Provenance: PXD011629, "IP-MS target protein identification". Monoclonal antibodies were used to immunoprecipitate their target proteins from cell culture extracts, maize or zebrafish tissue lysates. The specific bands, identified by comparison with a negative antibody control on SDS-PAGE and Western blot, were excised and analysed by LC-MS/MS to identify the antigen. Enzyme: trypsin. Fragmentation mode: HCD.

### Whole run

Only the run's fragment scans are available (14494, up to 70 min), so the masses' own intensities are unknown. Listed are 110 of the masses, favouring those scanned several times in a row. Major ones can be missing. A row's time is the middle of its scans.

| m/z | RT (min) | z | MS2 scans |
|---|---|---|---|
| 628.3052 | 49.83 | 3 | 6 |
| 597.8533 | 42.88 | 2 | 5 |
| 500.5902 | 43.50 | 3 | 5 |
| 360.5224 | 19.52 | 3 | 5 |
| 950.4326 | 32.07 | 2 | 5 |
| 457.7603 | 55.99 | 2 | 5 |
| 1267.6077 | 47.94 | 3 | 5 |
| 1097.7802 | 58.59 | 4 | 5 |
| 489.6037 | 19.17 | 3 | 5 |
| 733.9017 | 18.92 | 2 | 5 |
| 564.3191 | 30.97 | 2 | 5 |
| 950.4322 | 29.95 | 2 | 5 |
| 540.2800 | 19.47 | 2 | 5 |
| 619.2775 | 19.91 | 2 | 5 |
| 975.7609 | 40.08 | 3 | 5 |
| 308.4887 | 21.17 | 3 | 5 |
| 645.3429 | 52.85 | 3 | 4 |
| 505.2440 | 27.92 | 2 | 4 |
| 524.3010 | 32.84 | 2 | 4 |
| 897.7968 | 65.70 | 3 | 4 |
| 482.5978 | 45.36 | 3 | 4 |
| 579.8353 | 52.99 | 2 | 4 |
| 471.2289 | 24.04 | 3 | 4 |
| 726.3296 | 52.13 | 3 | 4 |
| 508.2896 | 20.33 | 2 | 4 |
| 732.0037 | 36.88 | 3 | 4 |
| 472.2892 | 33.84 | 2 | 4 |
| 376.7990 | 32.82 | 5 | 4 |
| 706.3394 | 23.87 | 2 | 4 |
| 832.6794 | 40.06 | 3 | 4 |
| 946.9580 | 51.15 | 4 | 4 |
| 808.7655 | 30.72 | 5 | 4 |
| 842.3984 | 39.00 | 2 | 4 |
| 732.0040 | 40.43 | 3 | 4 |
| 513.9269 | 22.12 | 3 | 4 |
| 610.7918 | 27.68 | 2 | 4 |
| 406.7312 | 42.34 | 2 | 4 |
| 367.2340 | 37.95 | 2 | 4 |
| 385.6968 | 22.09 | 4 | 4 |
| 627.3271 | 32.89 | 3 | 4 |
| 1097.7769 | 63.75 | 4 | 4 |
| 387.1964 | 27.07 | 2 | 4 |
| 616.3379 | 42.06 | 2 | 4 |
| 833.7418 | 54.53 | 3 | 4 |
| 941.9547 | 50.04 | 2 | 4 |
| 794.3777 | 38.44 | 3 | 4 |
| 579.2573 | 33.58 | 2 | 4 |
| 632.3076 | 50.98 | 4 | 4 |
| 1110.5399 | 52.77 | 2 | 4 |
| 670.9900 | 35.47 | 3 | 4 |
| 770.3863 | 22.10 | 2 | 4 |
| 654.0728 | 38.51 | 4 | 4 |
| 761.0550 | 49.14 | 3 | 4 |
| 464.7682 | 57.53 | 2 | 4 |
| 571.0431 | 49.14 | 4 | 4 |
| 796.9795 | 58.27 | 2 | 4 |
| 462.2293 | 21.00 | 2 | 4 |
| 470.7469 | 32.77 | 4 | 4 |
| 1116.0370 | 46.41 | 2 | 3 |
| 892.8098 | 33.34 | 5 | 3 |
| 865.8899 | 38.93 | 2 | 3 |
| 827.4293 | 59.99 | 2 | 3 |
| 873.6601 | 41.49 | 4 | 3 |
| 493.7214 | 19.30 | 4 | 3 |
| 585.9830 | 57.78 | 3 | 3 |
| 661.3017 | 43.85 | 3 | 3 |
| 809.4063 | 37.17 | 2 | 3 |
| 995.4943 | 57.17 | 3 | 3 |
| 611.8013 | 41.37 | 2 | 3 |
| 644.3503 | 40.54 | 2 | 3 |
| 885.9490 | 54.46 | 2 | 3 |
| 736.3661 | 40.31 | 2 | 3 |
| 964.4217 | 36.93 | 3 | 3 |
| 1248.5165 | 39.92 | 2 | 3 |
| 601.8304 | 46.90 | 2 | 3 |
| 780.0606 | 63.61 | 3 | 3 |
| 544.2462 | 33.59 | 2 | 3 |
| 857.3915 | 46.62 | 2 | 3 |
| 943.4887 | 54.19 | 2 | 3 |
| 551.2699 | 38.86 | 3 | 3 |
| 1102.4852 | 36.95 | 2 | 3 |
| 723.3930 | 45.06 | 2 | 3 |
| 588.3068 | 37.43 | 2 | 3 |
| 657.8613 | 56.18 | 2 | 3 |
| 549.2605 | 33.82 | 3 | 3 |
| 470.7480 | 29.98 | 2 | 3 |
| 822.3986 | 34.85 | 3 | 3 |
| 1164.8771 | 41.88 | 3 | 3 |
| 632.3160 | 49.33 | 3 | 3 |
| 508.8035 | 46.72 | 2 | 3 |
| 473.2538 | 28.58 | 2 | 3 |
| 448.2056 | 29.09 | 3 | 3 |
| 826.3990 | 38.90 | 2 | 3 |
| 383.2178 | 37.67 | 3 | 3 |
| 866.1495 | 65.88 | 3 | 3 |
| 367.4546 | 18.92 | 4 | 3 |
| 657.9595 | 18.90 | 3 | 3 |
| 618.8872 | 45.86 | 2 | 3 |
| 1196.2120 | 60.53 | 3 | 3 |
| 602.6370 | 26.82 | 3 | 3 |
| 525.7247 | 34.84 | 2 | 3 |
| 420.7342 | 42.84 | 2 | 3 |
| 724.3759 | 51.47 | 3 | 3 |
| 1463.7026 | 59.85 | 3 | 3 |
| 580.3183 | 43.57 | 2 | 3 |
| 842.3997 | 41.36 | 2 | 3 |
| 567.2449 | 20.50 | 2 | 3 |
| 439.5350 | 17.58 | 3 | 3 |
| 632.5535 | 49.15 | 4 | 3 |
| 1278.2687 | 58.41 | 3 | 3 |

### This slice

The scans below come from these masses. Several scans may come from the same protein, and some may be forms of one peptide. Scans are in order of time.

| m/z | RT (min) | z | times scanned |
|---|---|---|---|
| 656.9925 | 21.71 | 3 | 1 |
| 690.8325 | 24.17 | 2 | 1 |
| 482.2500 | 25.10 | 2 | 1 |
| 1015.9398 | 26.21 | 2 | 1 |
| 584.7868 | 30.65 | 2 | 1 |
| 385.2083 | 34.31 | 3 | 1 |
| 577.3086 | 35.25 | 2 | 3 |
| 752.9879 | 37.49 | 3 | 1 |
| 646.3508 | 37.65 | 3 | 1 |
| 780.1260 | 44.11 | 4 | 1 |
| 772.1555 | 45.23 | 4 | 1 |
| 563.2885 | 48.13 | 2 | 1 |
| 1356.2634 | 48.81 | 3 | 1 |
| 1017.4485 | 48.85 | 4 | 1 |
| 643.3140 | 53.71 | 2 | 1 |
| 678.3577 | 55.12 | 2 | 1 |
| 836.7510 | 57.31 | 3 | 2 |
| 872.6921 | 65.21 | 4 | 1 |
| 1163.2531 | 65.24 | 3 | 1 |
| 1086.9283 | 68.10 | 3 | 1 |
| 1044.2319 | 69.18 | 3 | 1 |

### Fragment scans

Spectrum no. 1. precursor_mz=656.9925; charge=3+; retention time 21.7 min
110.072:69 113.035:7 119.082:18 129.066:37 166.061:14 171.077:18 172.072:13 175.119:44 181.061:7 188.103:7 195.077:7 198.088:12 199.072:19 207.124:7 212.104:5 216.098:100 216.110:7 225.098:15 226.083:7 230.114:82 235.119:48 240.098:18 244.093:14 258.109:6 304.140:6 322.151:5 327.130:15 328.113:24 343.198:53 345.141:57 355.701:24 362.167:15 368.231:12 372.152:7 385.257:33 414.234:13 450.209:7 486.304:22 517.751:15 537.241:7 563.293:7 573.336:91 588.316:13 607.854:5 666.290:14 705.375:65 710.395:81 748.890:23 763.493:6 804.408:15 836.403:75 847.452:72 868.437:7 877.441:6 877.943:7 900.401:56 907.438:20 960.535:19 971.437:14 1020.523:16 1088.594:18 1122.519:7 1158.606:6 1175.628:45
Best candidate: TNEQSPHSQIHHSTPIR
Probability correct: 99%
Runners-up: n/a
Source protein: DNA-binding protein SATB2 (SATB2, Q9UPW6, Homo sapiens)
Fragment ions:
216.098	b2
573.336	y5
230.114	int. EQ-CO
710.395	y6
847.452	y7
110.072	imm. H
705.375	y12²⁺
345.141	b3
235.119	int. PH
1175.628	y10
175.119	y1
385.257	y3
355.701	y6²⁺
328.113	b3-NH3
748.890	y13²⁺
486.304	y4
199.072	b2-NH3
960.535	y8
1088.594	y9
240.098	int. EQ-H2O
804.408	y14-NH3²⁺
327.130	b3-H2O
225.098	int. HS
244.093	int. NE
588.316	y10²⁺
198.088	b2-H2O
368.231	y3-NH3
207.124	int. PH-CO
868.437	y15-H2O²⁺
450.209	int. QSPH
877.943	y15²⁺ 13C
1122.519	b10
563.293	int. PHSQI
188.103	a2
372.152	int. NEQ
226.083	int. NE-H2O
304.140	int. SPH-H2O
1158.606	y10-NH3
877.441	y15²⁺
258.109	int. EQ
322.151	int. SPH

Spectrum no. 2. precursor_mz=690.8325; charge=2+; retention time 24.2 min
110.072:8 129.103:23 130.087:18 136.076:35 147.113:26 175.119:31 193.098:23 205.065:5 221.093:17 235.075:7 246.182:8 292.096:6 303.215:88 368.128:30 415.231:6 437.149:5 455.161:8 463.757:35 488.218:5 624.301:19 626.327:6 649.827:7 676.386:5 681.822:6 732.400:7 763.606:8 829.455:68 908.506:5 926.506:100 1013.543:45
Best candidate: YGM[+15.9949]SPPGSVADKR
Probability correct: 99%
Runners-up: n/a
Source protein: Large ribosomal subunit protein uL24m (MRPL24, Q96A35, Homo sapiens)
Fragment ions:
926.506	y9
303.215	y2
829.455	y8
1013.543	y10
463.757	y9²⁺
136.076	imm. Y
175.119	y1
368.128	b3
193.098	a2
221.093	b2
455.161	b4
235.075	int. M[+15.9949]S
732.400	y7
681.822	prec-H2O²⁺
292.096	int. GM[+15.9949]S
415.231	y8²⁺
437.149	b4-H2O
488.218	b5-CH4SO
205.065	int. GM[+15.9949]

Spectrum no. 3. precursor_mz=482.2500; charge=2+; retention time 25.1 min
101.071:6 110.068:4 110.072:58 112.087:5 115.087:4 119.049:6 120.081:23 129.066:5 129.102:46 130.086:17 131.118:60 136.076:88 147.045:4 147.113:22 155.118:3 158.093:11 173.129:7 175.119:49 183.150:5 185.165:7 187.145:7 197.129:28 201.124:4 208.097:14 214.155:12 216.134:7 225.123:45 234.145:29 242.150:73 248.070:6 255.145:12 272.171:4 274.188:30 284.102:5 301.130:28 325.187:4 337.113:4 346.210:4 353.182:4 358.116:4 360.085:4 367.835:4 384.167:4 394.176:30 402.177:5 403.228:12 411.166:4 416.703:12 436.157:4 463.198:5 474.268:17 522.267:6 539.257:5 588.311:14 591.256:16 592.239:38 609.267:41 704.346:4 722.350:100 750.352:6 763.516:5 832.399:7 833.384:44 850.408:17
Best candidate: IQLQSC[+57.0215]SK
Probability correct: 99%
Runners-up: n/a
Source protein: DNA-binding protein SATB2 (SATB2, Q9UPW6, Homo sapiens)
Fragment ions:
722.350	y6
242.150	b2
129.102	y1-H2O
225.123	b2-NH3
833.384	y7-NH3
609.267	y5
592.239	y5-NH3
394.176	y3
234.145	y2
147.113	y1
850.408	y7
130.086	y1-NH3
591.256	y5-H2O
214.155	a2
416.703	y7-H2O²⁺
216.134	y2-H2O
832.399	y7-H2O
101.071	imm. Q
248.070	int. SC[+57.0215]
463.198	y4-H2O
704.346	y6-H2O

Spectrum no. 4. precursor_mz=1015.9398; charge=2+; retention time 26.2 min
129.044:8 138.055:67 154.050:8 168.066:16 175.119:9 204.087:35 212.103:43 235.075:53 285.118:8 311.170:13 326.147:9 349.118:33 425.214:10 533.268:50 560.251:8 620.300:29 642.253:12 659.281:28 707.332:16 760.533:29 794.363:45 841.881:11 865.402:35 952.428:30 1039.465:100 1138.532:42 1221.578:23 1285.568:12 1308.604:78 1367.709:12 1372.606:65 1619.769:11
Best candidate: SM[+15.9949]NPNVSM[+15.9949]VSSASSSPSSSR
Probability correct: 99%
Runners-up: n/a
Source protein: DNA-binding protein SATB2 (SATB2, Q9UPW6, Homo sapiens)
Fragment ions:
1039.465	y11
1308.604	y14-CH4SO
1372.606	y14
235.075	b2
533.268	y5
794.363	y8
212.103	int. NP
1138.532	y12
865.402	y9
349.118	b3
952.428	y10
620.300	y6
659.281	b6
1221.578	y13-CH4SO
707.332	y7
311.170	int. PNV
1285.568	y13
642.253	b6-NH3
841.881	y17²⁺
425.214	int. NPNV
326.147	int. NPN
175.119	y1
285.118	b3-CH4SO

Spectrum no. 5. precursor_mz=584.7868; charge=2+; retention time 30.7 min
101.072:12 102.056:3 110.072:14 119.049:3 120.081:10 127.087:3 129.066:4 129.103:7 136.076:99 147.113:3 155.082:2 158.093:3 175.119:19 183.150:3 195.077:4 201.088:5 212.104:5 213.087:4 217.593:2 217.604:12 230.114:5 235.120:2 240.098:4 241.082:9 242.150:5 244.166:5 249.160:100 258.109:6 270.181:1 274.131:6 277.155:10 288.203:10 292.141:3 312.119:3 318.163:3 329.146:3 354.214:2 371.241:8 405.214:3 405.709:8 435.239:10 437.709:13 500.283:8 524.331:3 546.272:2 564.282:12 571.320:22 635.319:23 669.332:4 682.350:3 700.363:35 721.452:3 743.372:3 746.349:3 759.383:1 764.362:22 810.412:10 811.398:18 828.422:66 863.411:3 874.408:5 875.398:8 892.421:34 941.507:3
Best candidate: YIQEAEM[+15.9949]LR
Probability correct: 99%
Runners-up: n/a
Source protein: Cleavage stimulation factor subunit 1 (CSTF1, Q05048, Homo sapiens)
Fragment ions:
249.160	a2
136.076	imm. Y
828.422	y7-CH4SO
700.363	y6-CH4SO
892.421	y7
635.319	y5
764.362	y6
571.320	y5-CH4SO
175.119	y1
437.709	y7-H2O²⁺
564.282	y4
101.072	imm. Q
288.203	y2
277.155	b2
435.239	y3
875.398	y7-NH3
371.241	y3-CH4SO
500.283	y4-CH4SO
258.109	int. QE
274.131	y4-NH3²⁺
201.088	int. EA
242.150	int. IQ
874.408	y7-H2O
230.114	int. QE-CO
240.098	int. QE-H2O
941.507	y8-CH4SO
405.214	b3
746.349	y6-H2O
102.056	imm. E
318.163	y5²⁺
329.146	int. QEA
158.093	y1-NH3
546.272	y4-H2O

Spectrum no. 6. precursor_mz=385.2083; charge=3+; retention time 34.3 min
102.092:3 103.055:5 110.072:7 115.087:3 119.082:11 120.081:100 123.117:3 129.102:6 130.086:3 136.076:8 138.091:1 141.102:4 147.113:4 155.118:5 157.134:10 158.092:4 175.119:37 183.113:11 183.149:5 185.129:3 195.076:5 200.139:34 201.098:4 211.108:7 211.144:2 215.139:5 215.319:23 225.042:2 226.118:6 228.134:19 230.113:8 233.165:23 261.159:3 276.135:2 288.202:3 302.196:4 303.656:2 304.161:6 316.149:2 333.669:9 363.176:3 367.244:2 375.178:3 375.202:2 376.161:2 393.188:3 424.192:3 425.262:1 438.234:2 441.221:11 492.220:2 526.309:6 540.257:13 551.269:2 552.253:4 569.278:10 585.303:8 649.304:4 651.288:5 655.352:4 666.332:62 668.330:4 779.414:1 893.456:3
Best candidate: FLNLPQHER
Probability correct: 99%
Runners-up: n/a
Source protein: DNA-binding protein SATB2 (SATB2, Q9UPW6, Homo sapiens)
Fragment ions:
120.081	imm. F
666.332	y5
175.119	y1
200.139	int. LN-CO
233.165	a2
228.134	int. LN
441.221	y3
569.278	y4
333.669	y5²⁺
110.072	imm. H
304.161	y2
226.118	int. PQ
183.149	int. LP-CO
158.092	y1-NH3
552.253	y4-NH3
649.304	y5-NH3
424.192	y3-NH3
261.159	b2
363.176	int. PQH
893.456	y7
375.202	b3
276.135	y4-H2O²⁺
211.144	int. LP
492.220	int. PQHE
551.269	y4-H2O
779.414	y6

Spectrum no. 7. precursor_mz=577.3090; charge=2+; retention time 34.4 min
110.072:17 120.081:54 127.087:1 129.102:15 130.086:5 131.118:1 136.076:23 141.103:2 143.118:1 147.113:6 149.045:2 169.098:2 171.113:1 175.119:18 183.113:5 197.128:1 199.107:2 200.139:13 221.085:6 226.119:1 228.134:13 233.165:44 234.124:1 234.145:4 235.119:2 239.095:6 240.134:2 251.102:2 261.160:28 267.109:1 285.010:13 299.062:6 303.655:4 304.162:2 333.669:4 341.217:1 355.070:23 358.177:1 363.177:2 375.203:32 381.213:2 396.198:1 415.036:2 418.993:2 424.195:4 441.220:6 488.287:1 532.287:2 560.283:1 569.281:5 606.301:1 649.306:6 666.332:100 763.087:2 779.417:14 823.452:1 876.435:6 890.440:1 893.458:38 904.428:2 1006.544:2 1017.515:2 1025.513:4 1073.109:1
Same neutral mass as scan 6, at another charge and at about the same time. Recurring here: scan 6's y1, y2, y3, y4, y5, y5²⁺, y6 and y7.
Best candidate: FLNLPQHER
Probability correct: 99%
Runners-up: n/a
Source protein: DNA-binding protein SATB2 (SATB2, Q9UPW6, Homo sapiens)
Fragment ions:
666.332	y5
120.081	imm. F
233.165	a2
893.458	y7
375.203	b3
261.160	b2
175.119	y1
110.072	imm. H
779.417	y6
200.139	int. LN-CO
228.134	int. LN
441.220	y3
649.306	y5-NH3
876.435	y7-NH3
569.281	y4
333.669	y5²⁺
424.195	y3-NH3
1006.544	y8
304.162	y2
363.177	int. PQH
226.119	int. PQ
267.109	int. HE
358.177	b3-NH3
488.287	b4
341.217	int. LNL

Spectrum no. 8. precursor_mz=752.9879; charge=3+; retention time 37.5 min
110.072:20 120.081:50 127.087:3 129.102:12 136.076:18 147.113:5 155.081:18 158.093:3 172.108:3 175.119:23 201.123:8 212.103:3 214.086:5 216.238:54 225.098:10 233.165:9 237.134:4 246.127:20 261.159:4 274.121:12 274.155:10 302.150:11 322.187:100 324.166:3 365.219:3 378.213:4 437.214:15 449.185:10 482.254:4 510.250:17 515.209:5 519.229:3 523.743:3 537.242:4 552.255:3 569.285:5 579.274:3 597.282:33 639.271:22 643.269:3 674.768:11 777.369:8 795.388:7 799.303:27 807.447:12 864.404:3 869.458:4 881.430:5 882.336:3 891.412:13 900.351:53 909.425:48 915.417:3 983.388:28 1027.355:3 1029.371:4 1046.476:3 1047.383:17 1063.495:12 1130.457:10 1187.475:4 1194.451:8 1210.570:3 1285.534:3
Best candidate: C[+57.0215]IVHSPTNPGFM[+15.9949]TC[+57.0215]SDDFR
Probability correct: 99%
Runners-up: n/a
Source protein: Cleavage stimulation factor subunit 1 (CSTF1, Q05048, Homo sapiens)
Fragment ions:
322.187	y2
900.351	y7
120.081	imm. F
909.425	b8
597.282	b5
983.388	y8-CH4SO
799.303	y6
175.119	y1
639.271	y5
110.072	imm. H
246.127	a2
155.081	int. PG
1047.383	y8
510.250	b4
437.214	y3
891.412	b8-H2O
274.121	b2
1063.495	b10
302.150	int. PGF
674.768	y11²⁺
225.098	int. HS
449.185	int. PGFM[+15.9949]
1130.457	y9-CH4SO
1194.451	y9
777.369	b7-H2O
795.388	b7
881.430	a8
569.285	a5
1029.371	y8-H2O
1187.475	y10-CH4SO
237.134	int. VH
482.254	a4
158.093	y1-NH3
324.166	int. VHS
1210.570	b11
127.087	int. PG-CO
882.336	y7-H2O
523.743	b10-NH3²⁺
579.274	b5-H2O
1046.476	b10-NH3
212.103	int. NP

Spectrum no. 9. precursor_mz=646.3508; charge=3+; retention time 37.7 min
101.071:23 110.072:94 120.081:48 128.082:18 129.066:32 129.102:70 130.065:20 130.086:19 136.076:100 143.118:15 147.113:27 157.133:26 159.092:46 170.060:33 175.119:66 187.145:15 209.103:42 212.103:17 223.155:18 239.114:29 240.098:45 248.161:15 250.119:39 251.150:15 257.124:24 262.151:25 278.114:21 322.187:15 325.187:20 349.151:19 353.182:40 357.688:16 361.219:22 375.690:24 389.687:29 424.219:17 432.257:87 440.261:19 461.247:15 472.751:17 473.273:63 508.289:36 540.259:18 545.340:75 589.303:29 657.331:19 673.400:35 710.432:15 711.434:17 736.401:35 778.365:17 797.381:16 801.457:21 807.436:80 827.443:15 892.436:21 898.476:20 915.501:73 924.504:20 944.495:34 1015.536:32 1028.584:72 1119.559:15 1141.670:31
Best candidate: QQIAM[+15.9949]AHLINQQIAVSR
Probability correct: 80%
Runners-up: QQLAM[+15.9949]AHLINQQLAVSR 20%
I/L variants: identical fragment masses.
Source protein: DNA-binding protein SATB2 (SATB2, Q9UPW6, Homo sapiens)
Fragment ions for the first candidate:
110.072	imm. H
432.257	y4
545.340	y5
915.501	y8
1028.584	y9
175.119	y1
240.098	b2-NH3
209.103	int. AH
353.182	b3-NH3
673.400	y6
1141.670	y10
239.114	b2-H2O
389.687	b7-H2O²⁺
262.151	y2
257.124	b2
101.071	a1
361.219	y3
892.436	b8-NH3
801.457	y7
898.476	y8-NH3
223.155	int. HL-CO
778.365	b7-H2O
424.219	b4-NH3
322.187	int. AHL
1119.559	b10-NH3
251.150	int. HL

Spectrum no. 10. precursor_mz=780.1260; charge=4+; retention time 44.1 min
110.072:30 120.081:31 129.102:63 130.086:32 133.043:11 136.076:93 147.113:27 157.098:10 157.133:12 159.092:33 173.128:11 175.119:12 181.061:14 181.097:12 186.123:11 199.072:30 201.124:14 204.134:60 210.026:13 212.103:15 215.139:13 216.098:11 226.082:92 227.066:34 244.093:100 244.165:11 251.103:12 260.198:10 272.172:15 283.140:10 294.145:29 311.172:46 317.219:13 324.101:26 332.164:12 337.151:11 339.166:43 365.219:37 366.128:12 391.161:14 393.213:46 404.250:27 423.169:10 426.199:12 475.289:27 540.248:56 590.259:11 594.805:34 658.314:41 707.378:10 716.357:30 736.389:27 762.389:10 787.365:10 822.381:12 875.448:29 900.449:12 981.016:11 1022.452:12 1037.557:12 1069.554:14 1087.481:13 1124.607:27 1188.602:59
Best candidate: ENLSDYC[+57.0215]VLGQRPM[+15.9949]HLPNM[+15.9949]NQLASLGK
Probability correct: 90%
Runners-up: n/a
Source protein: DNA-binding protein SATB2 (SATB2, Q9UPW6, Homo sapiens)
Fragment ions:
244.093	b2
136.076	imm. Y
226.082	b2-H2O
129.102	y1-H2O
204.134	y2
1188.602	y11
339.166	b3-H2O
594.805	y11²⁺
227.066	b2-NH3
130.086	y1-NH3
110.072	imm. H
147.113	y1
1124.607	y11-CH4SO
404.250	y4
475.289	y5
324.101	int. YC[+57.0215]
212.103	int. PN
201.124	int. LS
317.219	y3
366.128	int. SDY
426.199	b4-H2O
216.098	a2
186.123	y2-H2O
173.128	int. LS-CO
133.043	imm. C(cam)
423.169	int. YC[+57.0215]V

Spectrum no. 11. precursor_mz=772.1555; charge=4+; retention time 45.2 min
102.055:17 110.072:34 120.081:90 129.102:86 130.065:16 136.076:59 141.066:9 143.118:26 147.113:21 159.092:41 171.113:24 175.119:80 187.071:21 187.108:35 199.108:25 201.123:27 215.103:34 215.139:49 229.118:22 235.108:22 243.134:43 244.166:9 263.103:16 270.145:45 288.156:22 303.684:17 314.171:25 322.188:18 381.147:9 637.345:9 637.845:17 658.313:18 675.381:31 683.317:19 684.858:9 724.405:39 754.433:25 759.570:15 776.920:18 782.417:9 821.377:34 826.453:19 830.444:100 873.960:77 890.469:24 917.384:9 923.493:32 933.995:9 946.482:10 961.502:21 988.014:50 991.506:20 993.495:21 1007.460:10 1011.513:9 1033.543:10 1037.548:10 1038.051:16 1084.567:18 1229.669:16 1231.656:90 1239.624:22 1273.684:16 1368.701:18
Best candidate: AVKPEPTNSSVEVSPDIYQQVRDELKR via the M+1 peak
Probability correct: 90%
Runners-up: n/a
Source protein: DNA-binding protein SATB2 (SATB2, Q9UPW6, Homo sapiens)
Fragment ions:
830.444	y13²⁺
175.119	y1
873.960	y14²⁺
136.076	imm. Y
988.014	y16²⁺
724.405	y11²⁺
923.493	y15²⁺
143.118	a2
171.113	b2
1239.624	b12
993.495	b10-H2O
102.055	imm. E
1038.051	y17²⁺ 13C
1037.548	y17²⁺
1011.513	b10

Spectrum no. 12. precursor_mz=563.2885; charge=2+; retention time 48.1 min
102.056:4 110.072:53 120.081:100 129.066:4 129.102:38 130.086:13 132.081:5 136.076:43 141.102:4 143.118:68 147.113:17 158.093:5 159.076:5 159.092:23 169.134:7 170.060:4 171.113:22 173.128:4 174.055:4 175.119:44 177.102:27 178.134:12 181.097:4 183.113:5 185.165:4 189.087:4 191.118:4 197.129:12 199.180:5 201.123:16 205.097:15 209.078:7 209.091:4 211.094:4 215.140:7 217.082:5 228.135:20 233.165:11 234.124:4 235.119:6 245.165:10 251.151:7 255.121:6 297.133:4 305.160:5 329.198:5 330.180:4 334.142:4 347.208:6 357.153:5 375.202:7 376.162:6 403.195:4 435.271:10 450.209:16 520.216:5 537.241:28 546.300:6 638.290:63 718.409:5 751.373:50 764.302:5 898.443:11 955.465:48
Best candidate: not identified

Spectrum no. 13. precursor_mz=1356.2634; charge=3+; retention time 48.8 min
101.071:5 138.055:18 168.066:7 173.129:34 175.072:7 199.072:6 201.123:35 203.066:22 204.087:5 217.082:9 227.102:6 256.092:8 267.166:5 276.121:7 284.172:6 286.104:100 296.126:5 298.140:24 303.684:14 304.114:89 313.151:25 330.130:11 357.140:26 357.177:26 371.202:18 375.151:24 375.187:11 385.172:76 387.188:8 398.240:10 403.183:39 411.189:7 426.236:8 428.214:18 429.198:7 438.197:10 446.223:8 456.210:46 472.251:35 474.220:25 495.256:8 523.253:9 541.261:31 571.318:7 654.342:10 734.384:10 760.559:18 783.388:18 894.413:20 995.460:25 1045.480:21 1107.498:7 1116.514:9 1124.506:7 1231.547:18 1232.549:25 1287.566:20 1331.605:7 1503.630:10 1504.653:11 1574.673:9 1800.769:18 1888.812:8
Best candidate: SDTVAPGTGIDLEFDADVQTM[+15.9949]SPEASEYETC[+57.0215]YVTSHK
Probability correct: 90%
Runners-up: n/a
Source protein: Cleavage stimulation factor subunit 1 (CSTF1, Q05048, Homo sapiens)
Fragment ions:
286.104	b3-H2O
304.114	b3
385.172	b4-H2O
456.210	b5-H2O
403.183	b4
472.251	y4
201.123	int. TV
173.129	int. TV-CO
541.261	int. PGTGID
474.220	b5
995.460	y8
313.151	int. PGTG
298.140	int. PEA
203.066	b2
1287.566	y10
894.413	y7
1800.769	y15
371.202	y3
375.187	a4
734.384	y6
1503.630	y12
217.082	int. DT
1574.673	y13
446.223	a5
387.188	int. DTVA
426.236	int. PGTGI
175.072	a2
276.121	a3
1124.506	y9
571.318	y5
227.102	int. PE
199.072	int. DT-H2O
284.172	y2
101.071	imm. Q

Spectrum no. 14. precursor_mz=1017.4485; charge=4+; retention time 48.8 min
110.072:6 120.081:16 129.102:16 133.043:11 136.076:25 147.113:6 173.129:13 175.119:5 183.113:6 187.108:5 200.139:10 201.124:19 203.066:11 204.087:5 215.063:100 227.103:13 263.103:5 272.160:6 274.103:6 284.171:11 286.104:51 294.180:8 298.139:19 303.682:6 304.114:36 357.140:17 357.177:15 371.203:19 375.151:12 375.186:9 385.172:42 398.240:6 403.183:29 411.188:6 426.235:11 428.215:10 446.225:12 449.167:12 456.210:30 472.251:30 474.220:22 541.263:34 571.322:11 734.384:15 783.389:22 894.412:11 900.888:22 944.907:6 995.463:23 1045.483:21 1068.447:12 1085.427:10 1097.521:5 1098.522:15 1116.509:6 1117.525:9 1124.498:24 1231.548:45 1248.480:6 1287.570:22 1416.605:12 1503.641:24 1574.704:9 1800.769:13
Same neutral mass as scan 13, at another charge and at about the same time. Shared peaks include scan 13's y5, y6, y7, y8, y9, y10, y12 and y15.
Best candidate: SDTVAPGTGIDLEFDADVQTM[+15.9949]SPEASEYETC[+57.0215]YVTSHK
Probability correct: 99%
Runners-up: n/a
Source protein: Cleavage stimulation factor subunit 1 (CSTF1, Q05048, Homo sapiens)
Fragment ions:
286.104	b3-H2O
385.172	b4-H2O
304.114	b3
541.263	int. PGTGID
472.251	y4
456.210	b5-H2O
403.183	b4
136.076	imm. Y
1503.641	y12
1124.498	y9
995.463	y8
1287.570	y10
900.888	y15²⁺
474.220	b5
201.124	int. TV
298.139	int. PEA
371.203	y3
129.102	y1-H2O
120.081	imm. F
734.384	y6
1800.769	y15
227.103	int. PE
173.129	int. TV-CO
446.225	a5
1068.447	y18²⁺
449.167	int. FDAD
1416.605	y11
133.043	imm. C(cam)
203.066	b2
284.171	y2
894.412	y7
426.235	int. PGTGI
571.322	y5
375.186	a4
110.072	imm. H
272.160	int. TVA
183.113	int. TV-H2O
147.113	y1
263.103	int. FD

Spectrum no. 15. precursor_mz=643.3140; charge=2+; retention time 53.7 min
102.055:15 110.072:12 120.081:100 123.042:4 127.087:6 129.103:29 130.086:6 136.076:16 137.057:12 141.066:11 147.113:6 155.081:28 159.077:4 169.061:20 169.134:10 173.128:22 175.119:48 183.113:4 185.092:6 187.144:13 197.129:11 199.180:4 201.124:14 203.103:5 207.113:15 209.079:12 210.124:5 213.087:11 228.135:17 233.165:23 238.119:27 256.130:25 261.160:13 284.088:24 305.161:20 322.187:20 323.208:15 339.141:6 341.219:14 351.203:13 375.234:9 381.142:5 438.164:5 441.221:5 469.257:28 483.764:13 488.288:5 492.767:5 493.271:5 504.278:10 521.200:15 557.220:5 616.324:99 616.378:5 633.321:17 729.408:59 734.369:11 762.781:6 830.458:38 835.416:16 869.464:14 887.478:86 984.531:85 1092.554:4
Best candidate: EGDPGTIFFFR
Probability correct: 99%
Runners-up: n/a
Source protein: Required for meiotic nuclear division protein 1 homolog (RMND1, Q9NWS8, Homo sapiens)
Fragment ions:
120.081	imm. F
616.324	y4
887.478	y7
984.531	y8
729.408	y5
175.119	y1
830.458	y6
469.257	y3
155.081	int. PG
238.119	int. PGT-H2O
256.130	int. PGT
284.088	b3-H2O
233.165	int. IF-CO
305.161	y2-NH3
322.187	y2
169.061	b2-H2O
102.055	a1
869.464	y7-H2O
261.160	int. IF
483.764	y8-H2O²⁺
213.087	int. DP
127.087	int. PG-CO
185.092	int. DP-CO
557.220	b6
493.271	y8²⁺ 13C
438.164	b5-H2O
492.767	y8²⁺
381.142	b4-H2O
159.077	a2
Further peaks fit a co-eluting peptide: KLFIGGLSFETTEESLR (3+), giving y3 375.234, y4 504.278, b6 616.378, y5 633.321, y6 734.369, y7 835.416

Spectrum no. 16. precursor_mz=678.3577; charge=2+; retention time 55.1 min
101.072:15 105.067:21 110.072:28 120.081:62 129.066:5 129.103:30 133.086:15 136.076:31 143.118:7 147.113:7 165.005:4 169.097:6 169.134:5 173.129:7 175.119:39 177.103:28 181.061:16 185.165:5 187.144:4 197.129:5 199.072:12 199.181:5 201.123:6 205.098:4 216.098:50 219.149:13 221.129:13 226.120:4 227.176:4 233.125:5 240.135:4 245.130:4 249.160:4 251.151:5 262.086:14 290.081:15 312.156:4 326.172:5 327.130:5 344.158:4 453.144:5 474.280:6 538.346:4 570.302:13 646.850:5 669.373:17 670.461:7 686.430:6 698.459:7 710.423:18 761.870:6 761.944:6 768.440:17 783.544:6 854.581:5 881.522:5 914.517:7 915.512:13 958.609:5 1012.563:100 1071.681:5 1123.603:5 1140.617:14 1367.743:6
Best candidate: SQQPFVVTFFR
Probability correct: 99%
Runners-up: n/a
Source protein: Bone morphogenetic protein 8A (BMP8A, Q7Z5Y6, Homo sapiens) (or a close relative)
Fragment ions:
1012.563	y8
120.081	imm. F
216.098	b2
175.119	y1
669.373	y5
768.440	y6
101.072	imm. Q
1140.617	y9
915.512	y7
570.302	y4
199.072	b2-NH3
173.129	int. VT-CO
201.123	int. VT
327.130	b3-NH3
1123.603	y9-NH3
226.120	int. QP
245.130	int. PF
344.158	b3

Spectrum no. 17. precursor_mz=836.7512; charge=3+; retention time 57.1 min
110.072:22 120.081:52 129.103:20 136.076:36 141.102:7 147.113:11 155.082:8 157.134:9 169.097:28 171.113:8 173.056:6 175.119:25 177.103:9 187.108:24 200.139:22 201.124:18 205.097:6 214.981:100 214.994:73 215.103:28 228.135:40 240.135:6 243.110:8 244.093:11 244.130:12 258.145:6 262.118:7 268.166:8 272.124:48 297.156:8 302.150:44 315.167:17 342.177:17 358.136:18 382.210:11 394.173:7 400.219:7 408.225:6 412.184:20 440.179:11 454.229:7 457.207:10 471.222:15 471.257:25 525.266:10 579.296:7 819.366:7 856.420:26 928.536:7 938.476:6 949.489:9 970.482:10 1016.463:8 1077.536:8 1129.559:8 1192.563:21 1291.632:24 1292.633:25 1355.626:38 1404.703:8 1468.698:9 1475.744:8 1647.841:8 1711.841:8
Best candidate: VDGANINITAAIYDEIQQEM[+15.9949]KR
Probability correct: 90%
Runners-up: n/a
Source protein: DNA-binding protein SATB2 (SATB2, Q9UPW6, Homo sapiens)
Fragment ions:
272.124	b3
1355.626	y10
136.076	imm. Y
215.103	b2
856.420	y14²⁺
175.119	y1
1292.633	y10-CH4SO 13C
1291.632	y10-CH4SO
187.108	a2
1192.563	y9
358.136	int. DGAN
342.177	int. NIN
244.130	a3
244.093	int. DGA
440.179	b5-NH3
457.207	b5
1647.841	y14-CH4SO
243.110	int. GAN
1475.744	y12-CH4SO
1077.536	y8
1711.841	y14
400.219	int. NITA
579.296	y4

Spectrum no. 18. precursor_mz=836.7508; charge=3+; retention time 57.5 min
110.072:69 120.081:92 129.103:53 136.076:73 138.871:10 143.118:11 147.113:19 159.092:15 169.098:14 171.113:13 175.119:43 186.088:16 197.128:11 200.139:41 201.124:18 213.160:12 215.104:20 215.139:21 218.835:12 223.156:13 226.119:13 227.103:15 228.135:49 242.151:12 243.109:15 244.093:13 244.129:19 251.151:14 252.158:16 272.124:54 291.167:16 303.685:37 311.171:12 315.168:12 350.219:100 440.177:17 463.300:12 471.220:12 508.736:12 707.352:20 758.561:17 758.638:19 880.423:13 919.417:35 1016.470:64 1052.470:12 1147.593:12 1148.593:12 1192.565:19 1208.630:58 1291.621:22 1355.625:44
The same precursor as scan 17 and at about the same time. Shared peaks include scan 17's b2, b3, y1, y9 and y10.
Best candidate: VDGANINITAAIYDEIQQEM[+15.9949]KR
Probability correct: 90%
Runners-up: n/a
Source protein: DNA-binding protein SATB2 (SATB2, Q9UPW6, Homo sapiens)
Fragment ions:
136.076	imm. Y
272.124	b3
1355.625	y10
175.119	y1
707.352	y5
215.104	b2
1192.565	y9
244.129	a3
440.177	b5-NH3
243.109	int. GAN
244.093	int. DGA
1147.593	y20²⁺

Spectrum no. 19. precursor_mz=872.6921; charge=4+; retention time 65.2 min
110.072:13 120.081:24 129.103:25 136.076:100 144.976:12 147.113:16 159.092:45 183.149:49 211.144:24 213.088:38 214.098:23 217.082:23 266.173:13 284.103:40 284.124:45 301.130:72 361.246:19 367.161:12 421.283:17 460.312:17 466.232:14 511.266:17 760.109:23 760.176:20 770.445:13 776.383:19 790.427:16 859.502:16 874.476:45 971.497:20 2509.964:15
Best candidate: WNPLPLSYVTDAPDATVADM[+15.9949]LQDVYHVVTLK
Probability correct: 60%
Runners-up: n/a
Source protein: DNA-binding protein SATB2 (SATB2, Q9UPW6, Homo sapiens), if the peptide is right
Fragment ions:
136.076	imm. Y
301.130	b2
183.149	int. PL-CO
284.124	int. DAP
159.092	imm. W
284.103	b2-NH3
213.088	int. PD
129.103	y1-H2O
211.144	int. PL
217.082	int. TD
971.497	b8
361.246	y3
460.312	y4
421.283	int. PLPL
511.266	b4
859.502	y7
790.427	b7-H2O
147.113	y1
110.072	imm. H

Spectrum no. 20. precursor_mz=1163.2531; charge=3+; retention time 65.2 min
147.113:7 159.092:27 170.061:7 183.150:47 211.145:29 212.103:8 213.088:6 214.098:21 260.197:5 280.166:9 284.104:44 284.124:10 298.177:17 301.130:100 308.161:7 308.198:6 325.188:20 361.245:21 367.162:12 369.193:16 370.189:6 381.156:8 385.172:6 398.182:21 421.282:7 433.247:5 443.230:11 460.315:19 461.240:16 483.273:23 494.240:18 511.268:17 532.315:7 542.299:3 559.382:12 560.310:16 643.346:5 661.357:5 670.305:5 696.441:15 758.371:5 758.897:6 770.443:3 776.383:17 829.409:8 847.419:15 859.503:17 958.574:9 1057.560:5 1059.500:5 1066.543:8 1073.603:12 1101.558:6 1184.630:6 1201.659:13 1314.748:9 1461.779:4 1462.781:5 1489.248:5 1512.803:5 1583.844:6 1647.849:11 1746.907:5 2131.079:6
Best candidate: WNPLPLSYVTDAPDATVADM[+15.9949]LQDVYHVVTLK
Probability correct: 99%
Runners-up: n/a
Source protein: DNA-binding protein SATB2 (SATB2, Q9UPW6, Homo sapiens)
Fragment ions:
301.130	b2
183.150	int. PL-CO
284.104	b2-NH3
211.145	int. PL
159.092	imm. W
483.273	a4
361.245	y3
398.182	b3
325.188	int. NPL
460.315	y4
494.240	b4-NH3
298.177	int. PLS
511.268	b4
859.503	y7
560.310	int. PLSYV
461.240	int. PLSY
696.441	y6
1201.659	y10
559.382	y5
1073.603	y9
1647.849	y14
284.124	int. DAP
958.574	y8
280.166	int. PLS-H2O
1314.748	y11
381.156	b3-NH3
212.103	int. NP
147.113	y1
421.282	int. PLPL
1101.558	y20²⁺
2131.079	y19
308.198	int. PLP
1184.630	y10-NH3
370.189	a3
385.172	int. TDAP
213.088	int. PD
1583.844	y14-CH4SO
1512.803	y13-CH4SO
1489.248	y27²⁺
661.357	int. PLSYVT
1746.907	y15
1462.781	y12 13C
260.197	y2
1461.779	y12

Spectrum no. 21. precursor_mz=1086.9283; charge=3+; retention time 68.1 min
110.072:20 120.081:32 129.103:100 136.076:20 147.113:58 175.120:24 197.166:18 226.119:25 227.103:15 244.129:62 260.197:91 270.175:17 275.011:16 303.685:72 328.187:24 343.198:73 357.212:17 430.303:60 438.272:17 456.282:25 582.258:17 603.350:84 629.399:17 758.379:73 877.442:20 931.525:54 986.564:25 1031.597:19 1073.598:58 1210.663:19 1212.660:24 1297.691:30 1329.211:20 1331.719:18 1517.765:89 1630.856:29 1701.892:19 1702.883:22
Best candidate: KDVLFSQLVETALLALGYSHSSAAQAQGIIK
Probability correct: 98%
Runners-up: n/a
Source protein: DNA-binding protein SATB2 (SATB2, Q9UPW6, Homo sapiens)
Fragment ions:
129.103	y1-H2O
260.197	y2
1517.765	y15
603.350	b5
343.198	b3
244.129	b2
430.303	y4
1073.598	y11
147.113	y1
931.525	b8
120.081	imm. F
1297.691	y13
1630.856	y16
986.564	y10
226.119	b2-H2O
456.282	b4
1212.660	y24-NH3²⁺
328.187	int. DVL
1702.883	y17 13C
136.076	imm. Y
110.072	imm. H
1210.663	y12
1701.892	y17
1331.719	b12
629.399	y6
438.272	b4-H2O
227.103	b2-NH3

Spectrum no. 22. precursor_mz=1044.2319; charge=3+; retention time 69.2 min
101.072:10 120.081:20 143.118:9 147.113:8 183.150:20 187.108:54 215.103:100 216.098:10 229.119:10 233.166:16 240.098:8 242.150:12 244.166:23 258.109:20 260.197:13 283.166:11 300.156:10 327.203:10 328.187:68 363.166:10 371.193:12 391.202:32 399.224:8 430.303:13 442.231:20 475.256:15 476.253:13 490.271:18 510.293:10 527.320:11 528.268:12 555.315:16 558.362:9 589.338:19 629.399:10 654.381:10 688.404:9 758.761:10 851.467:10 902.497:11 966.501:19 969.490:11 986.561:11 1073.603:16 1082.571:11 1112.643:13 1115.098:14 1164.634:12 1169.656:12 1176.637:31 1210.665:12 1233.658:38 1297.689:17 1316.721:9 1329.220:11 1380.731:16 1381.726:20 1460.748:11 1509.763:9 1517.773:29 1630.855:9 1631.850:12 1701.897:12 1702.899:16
Against scan 21, the neutral mass is about 128.09 Da lighter. The peaks in common include scan 21's y6, y10, y11, y12, y13, y15, y16 and y17. Moved by the same mass: that scan's b3 to 215.103 (b2 here), b4 to 328.187 (b3 here), b5 to 475.256 (b4 here).
Best candidate: DVLFSQLVETALLALGYSHSSAAQAQGIIK
Probability correct: 99%
Runners-up: n/a
Source protein: DNA-binding protein SATB2 (SATB2, Q9UPW6, Homo sapiens)
Fragment ions:
215.103	b2
328.187	b3
187.108	a2
1517.773	y15
120.081	imm. F
1297.689	y13
1073.603	y11
1702.899	y17 13C
475.256	b4
1115.098	y22²⁺
476.253	int. LFSQ
430.303	y4
260.197	y2
1164.634	y23²⁺
1701.897	y17
1210.665	y12
242.150	int. QL
1631.850	y16 13C
986.561	y10
1460.748	y14
902.497	b8
629.399	y6
363.166	int. FSQ
229.119	int. VE
216.098	int. SQ
101.072	imm. Q
558.362	y5
1630.855	y16
1316.721	b12
147.113	y1

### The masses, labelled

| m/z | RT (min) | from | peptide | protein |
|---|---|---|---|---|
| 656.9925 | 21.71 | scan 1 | TNEQSPHSQIHHSTPIR | SATB2 |
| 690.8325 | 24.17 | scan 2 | YGM[+15.9949]SPPGSVADKR | MRPL24 |
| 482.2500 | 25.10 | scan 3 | IQLQSC[+57.0215]SK | SATB2 |
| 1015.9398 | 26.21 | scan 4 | SM[+15.9949]NPNVSM[+15.9949]VSSASSSPSSSR | SATB2 |
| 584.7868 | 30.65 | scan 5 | YIQEAEM[+15.9949]LR | CSTF1 |
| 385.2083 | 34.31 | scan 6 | FLNLPQHER | SATB2 |
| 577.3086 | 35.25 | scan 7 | FLNLPQHER | SATB2 |
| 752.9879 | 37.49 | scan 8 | C[+57.0215]IVHSPTNPGFM[+15.9949]TC[+57.0215]SDDFR | CSTF1 |
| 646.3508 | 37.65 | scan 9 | QQIAM[+15.9949]AHLINQQIAVSR (I or L uncertain) | SATB2 |
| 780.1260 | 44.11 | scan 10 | ENLSDYC[+57.0215]VLGQRPM[+15.9949]HLPNM[+15.9949]NQLASLGK | SATB2 |
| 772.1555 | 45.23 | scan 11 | AVKPEPTNSSVEVSPDIYQQVRDELKR via the M+1 peak | SATB2 |
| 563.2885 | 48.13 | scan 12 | unlabelled | - |
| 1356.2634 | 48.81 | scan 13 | SDTVAPGTGIDLEFDADVQTM[+15.9949]SPEASEYETC[+57.0215]YVTSHK | CSTF1 |
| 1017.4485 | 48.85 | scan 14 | SDTVAPGTGIDLEFDADVQTM[+15.9949]SPEASEYETC[+57.0215]YVTSHK | CSTF1 |
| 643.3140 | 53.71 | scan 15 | EGDPGTIFFFR | RMND1 |
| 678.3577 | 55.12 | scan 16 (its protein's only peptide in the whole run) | SQQPFVVTFFR | BMP8A (or a close relative) (rests on one peptide) |
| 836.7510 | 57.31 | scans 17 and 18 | VDGANINITAAIYDEIQQEM[+15.9949]KR | SATB2 |
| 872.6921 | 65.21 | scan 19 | WNPLPLSYVTDAPDATVADM[+15.9949]LQDVYHVVTLK (uncertain) | SATB2, if the peptide is right |
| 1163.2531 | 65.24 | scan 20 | WNPLPLSYVTDAPDATVADM[+15.9949]LQDVYHVVTLK | SATB2 |
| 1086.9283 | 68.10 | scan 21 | KDVLFSQLVETALLALGYSHSSAAQAQGIIK | SATB2 |
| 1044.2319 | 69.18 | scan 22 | DVLFSQLVETALLALGYSHSSAAQAQGIIK | SATB2 |

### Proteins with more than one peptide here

- Scans 1, 3, 4, 6, 7, 9, 10, 11, 17, 18, 20, 21 and 22: 11 peptides of DNA-binding protein SATB2 (SATB2, Q9UPW6, Homo sapiens). These scans cover residues 89-119, 123-161, 240-283, 309-325, 348-374, 440-459, 476-497 and 544-552 of its 733 residues. Scan 19 may belong here too.
- Scans 5, 8, 13 and 14: 3 peptides of Cleavage stimulation factor subunit 1 (CSTF1, Q05048, Homo sapiens). These scans cover residues 72-108, 213-221 and 402-420 of its 431 residues.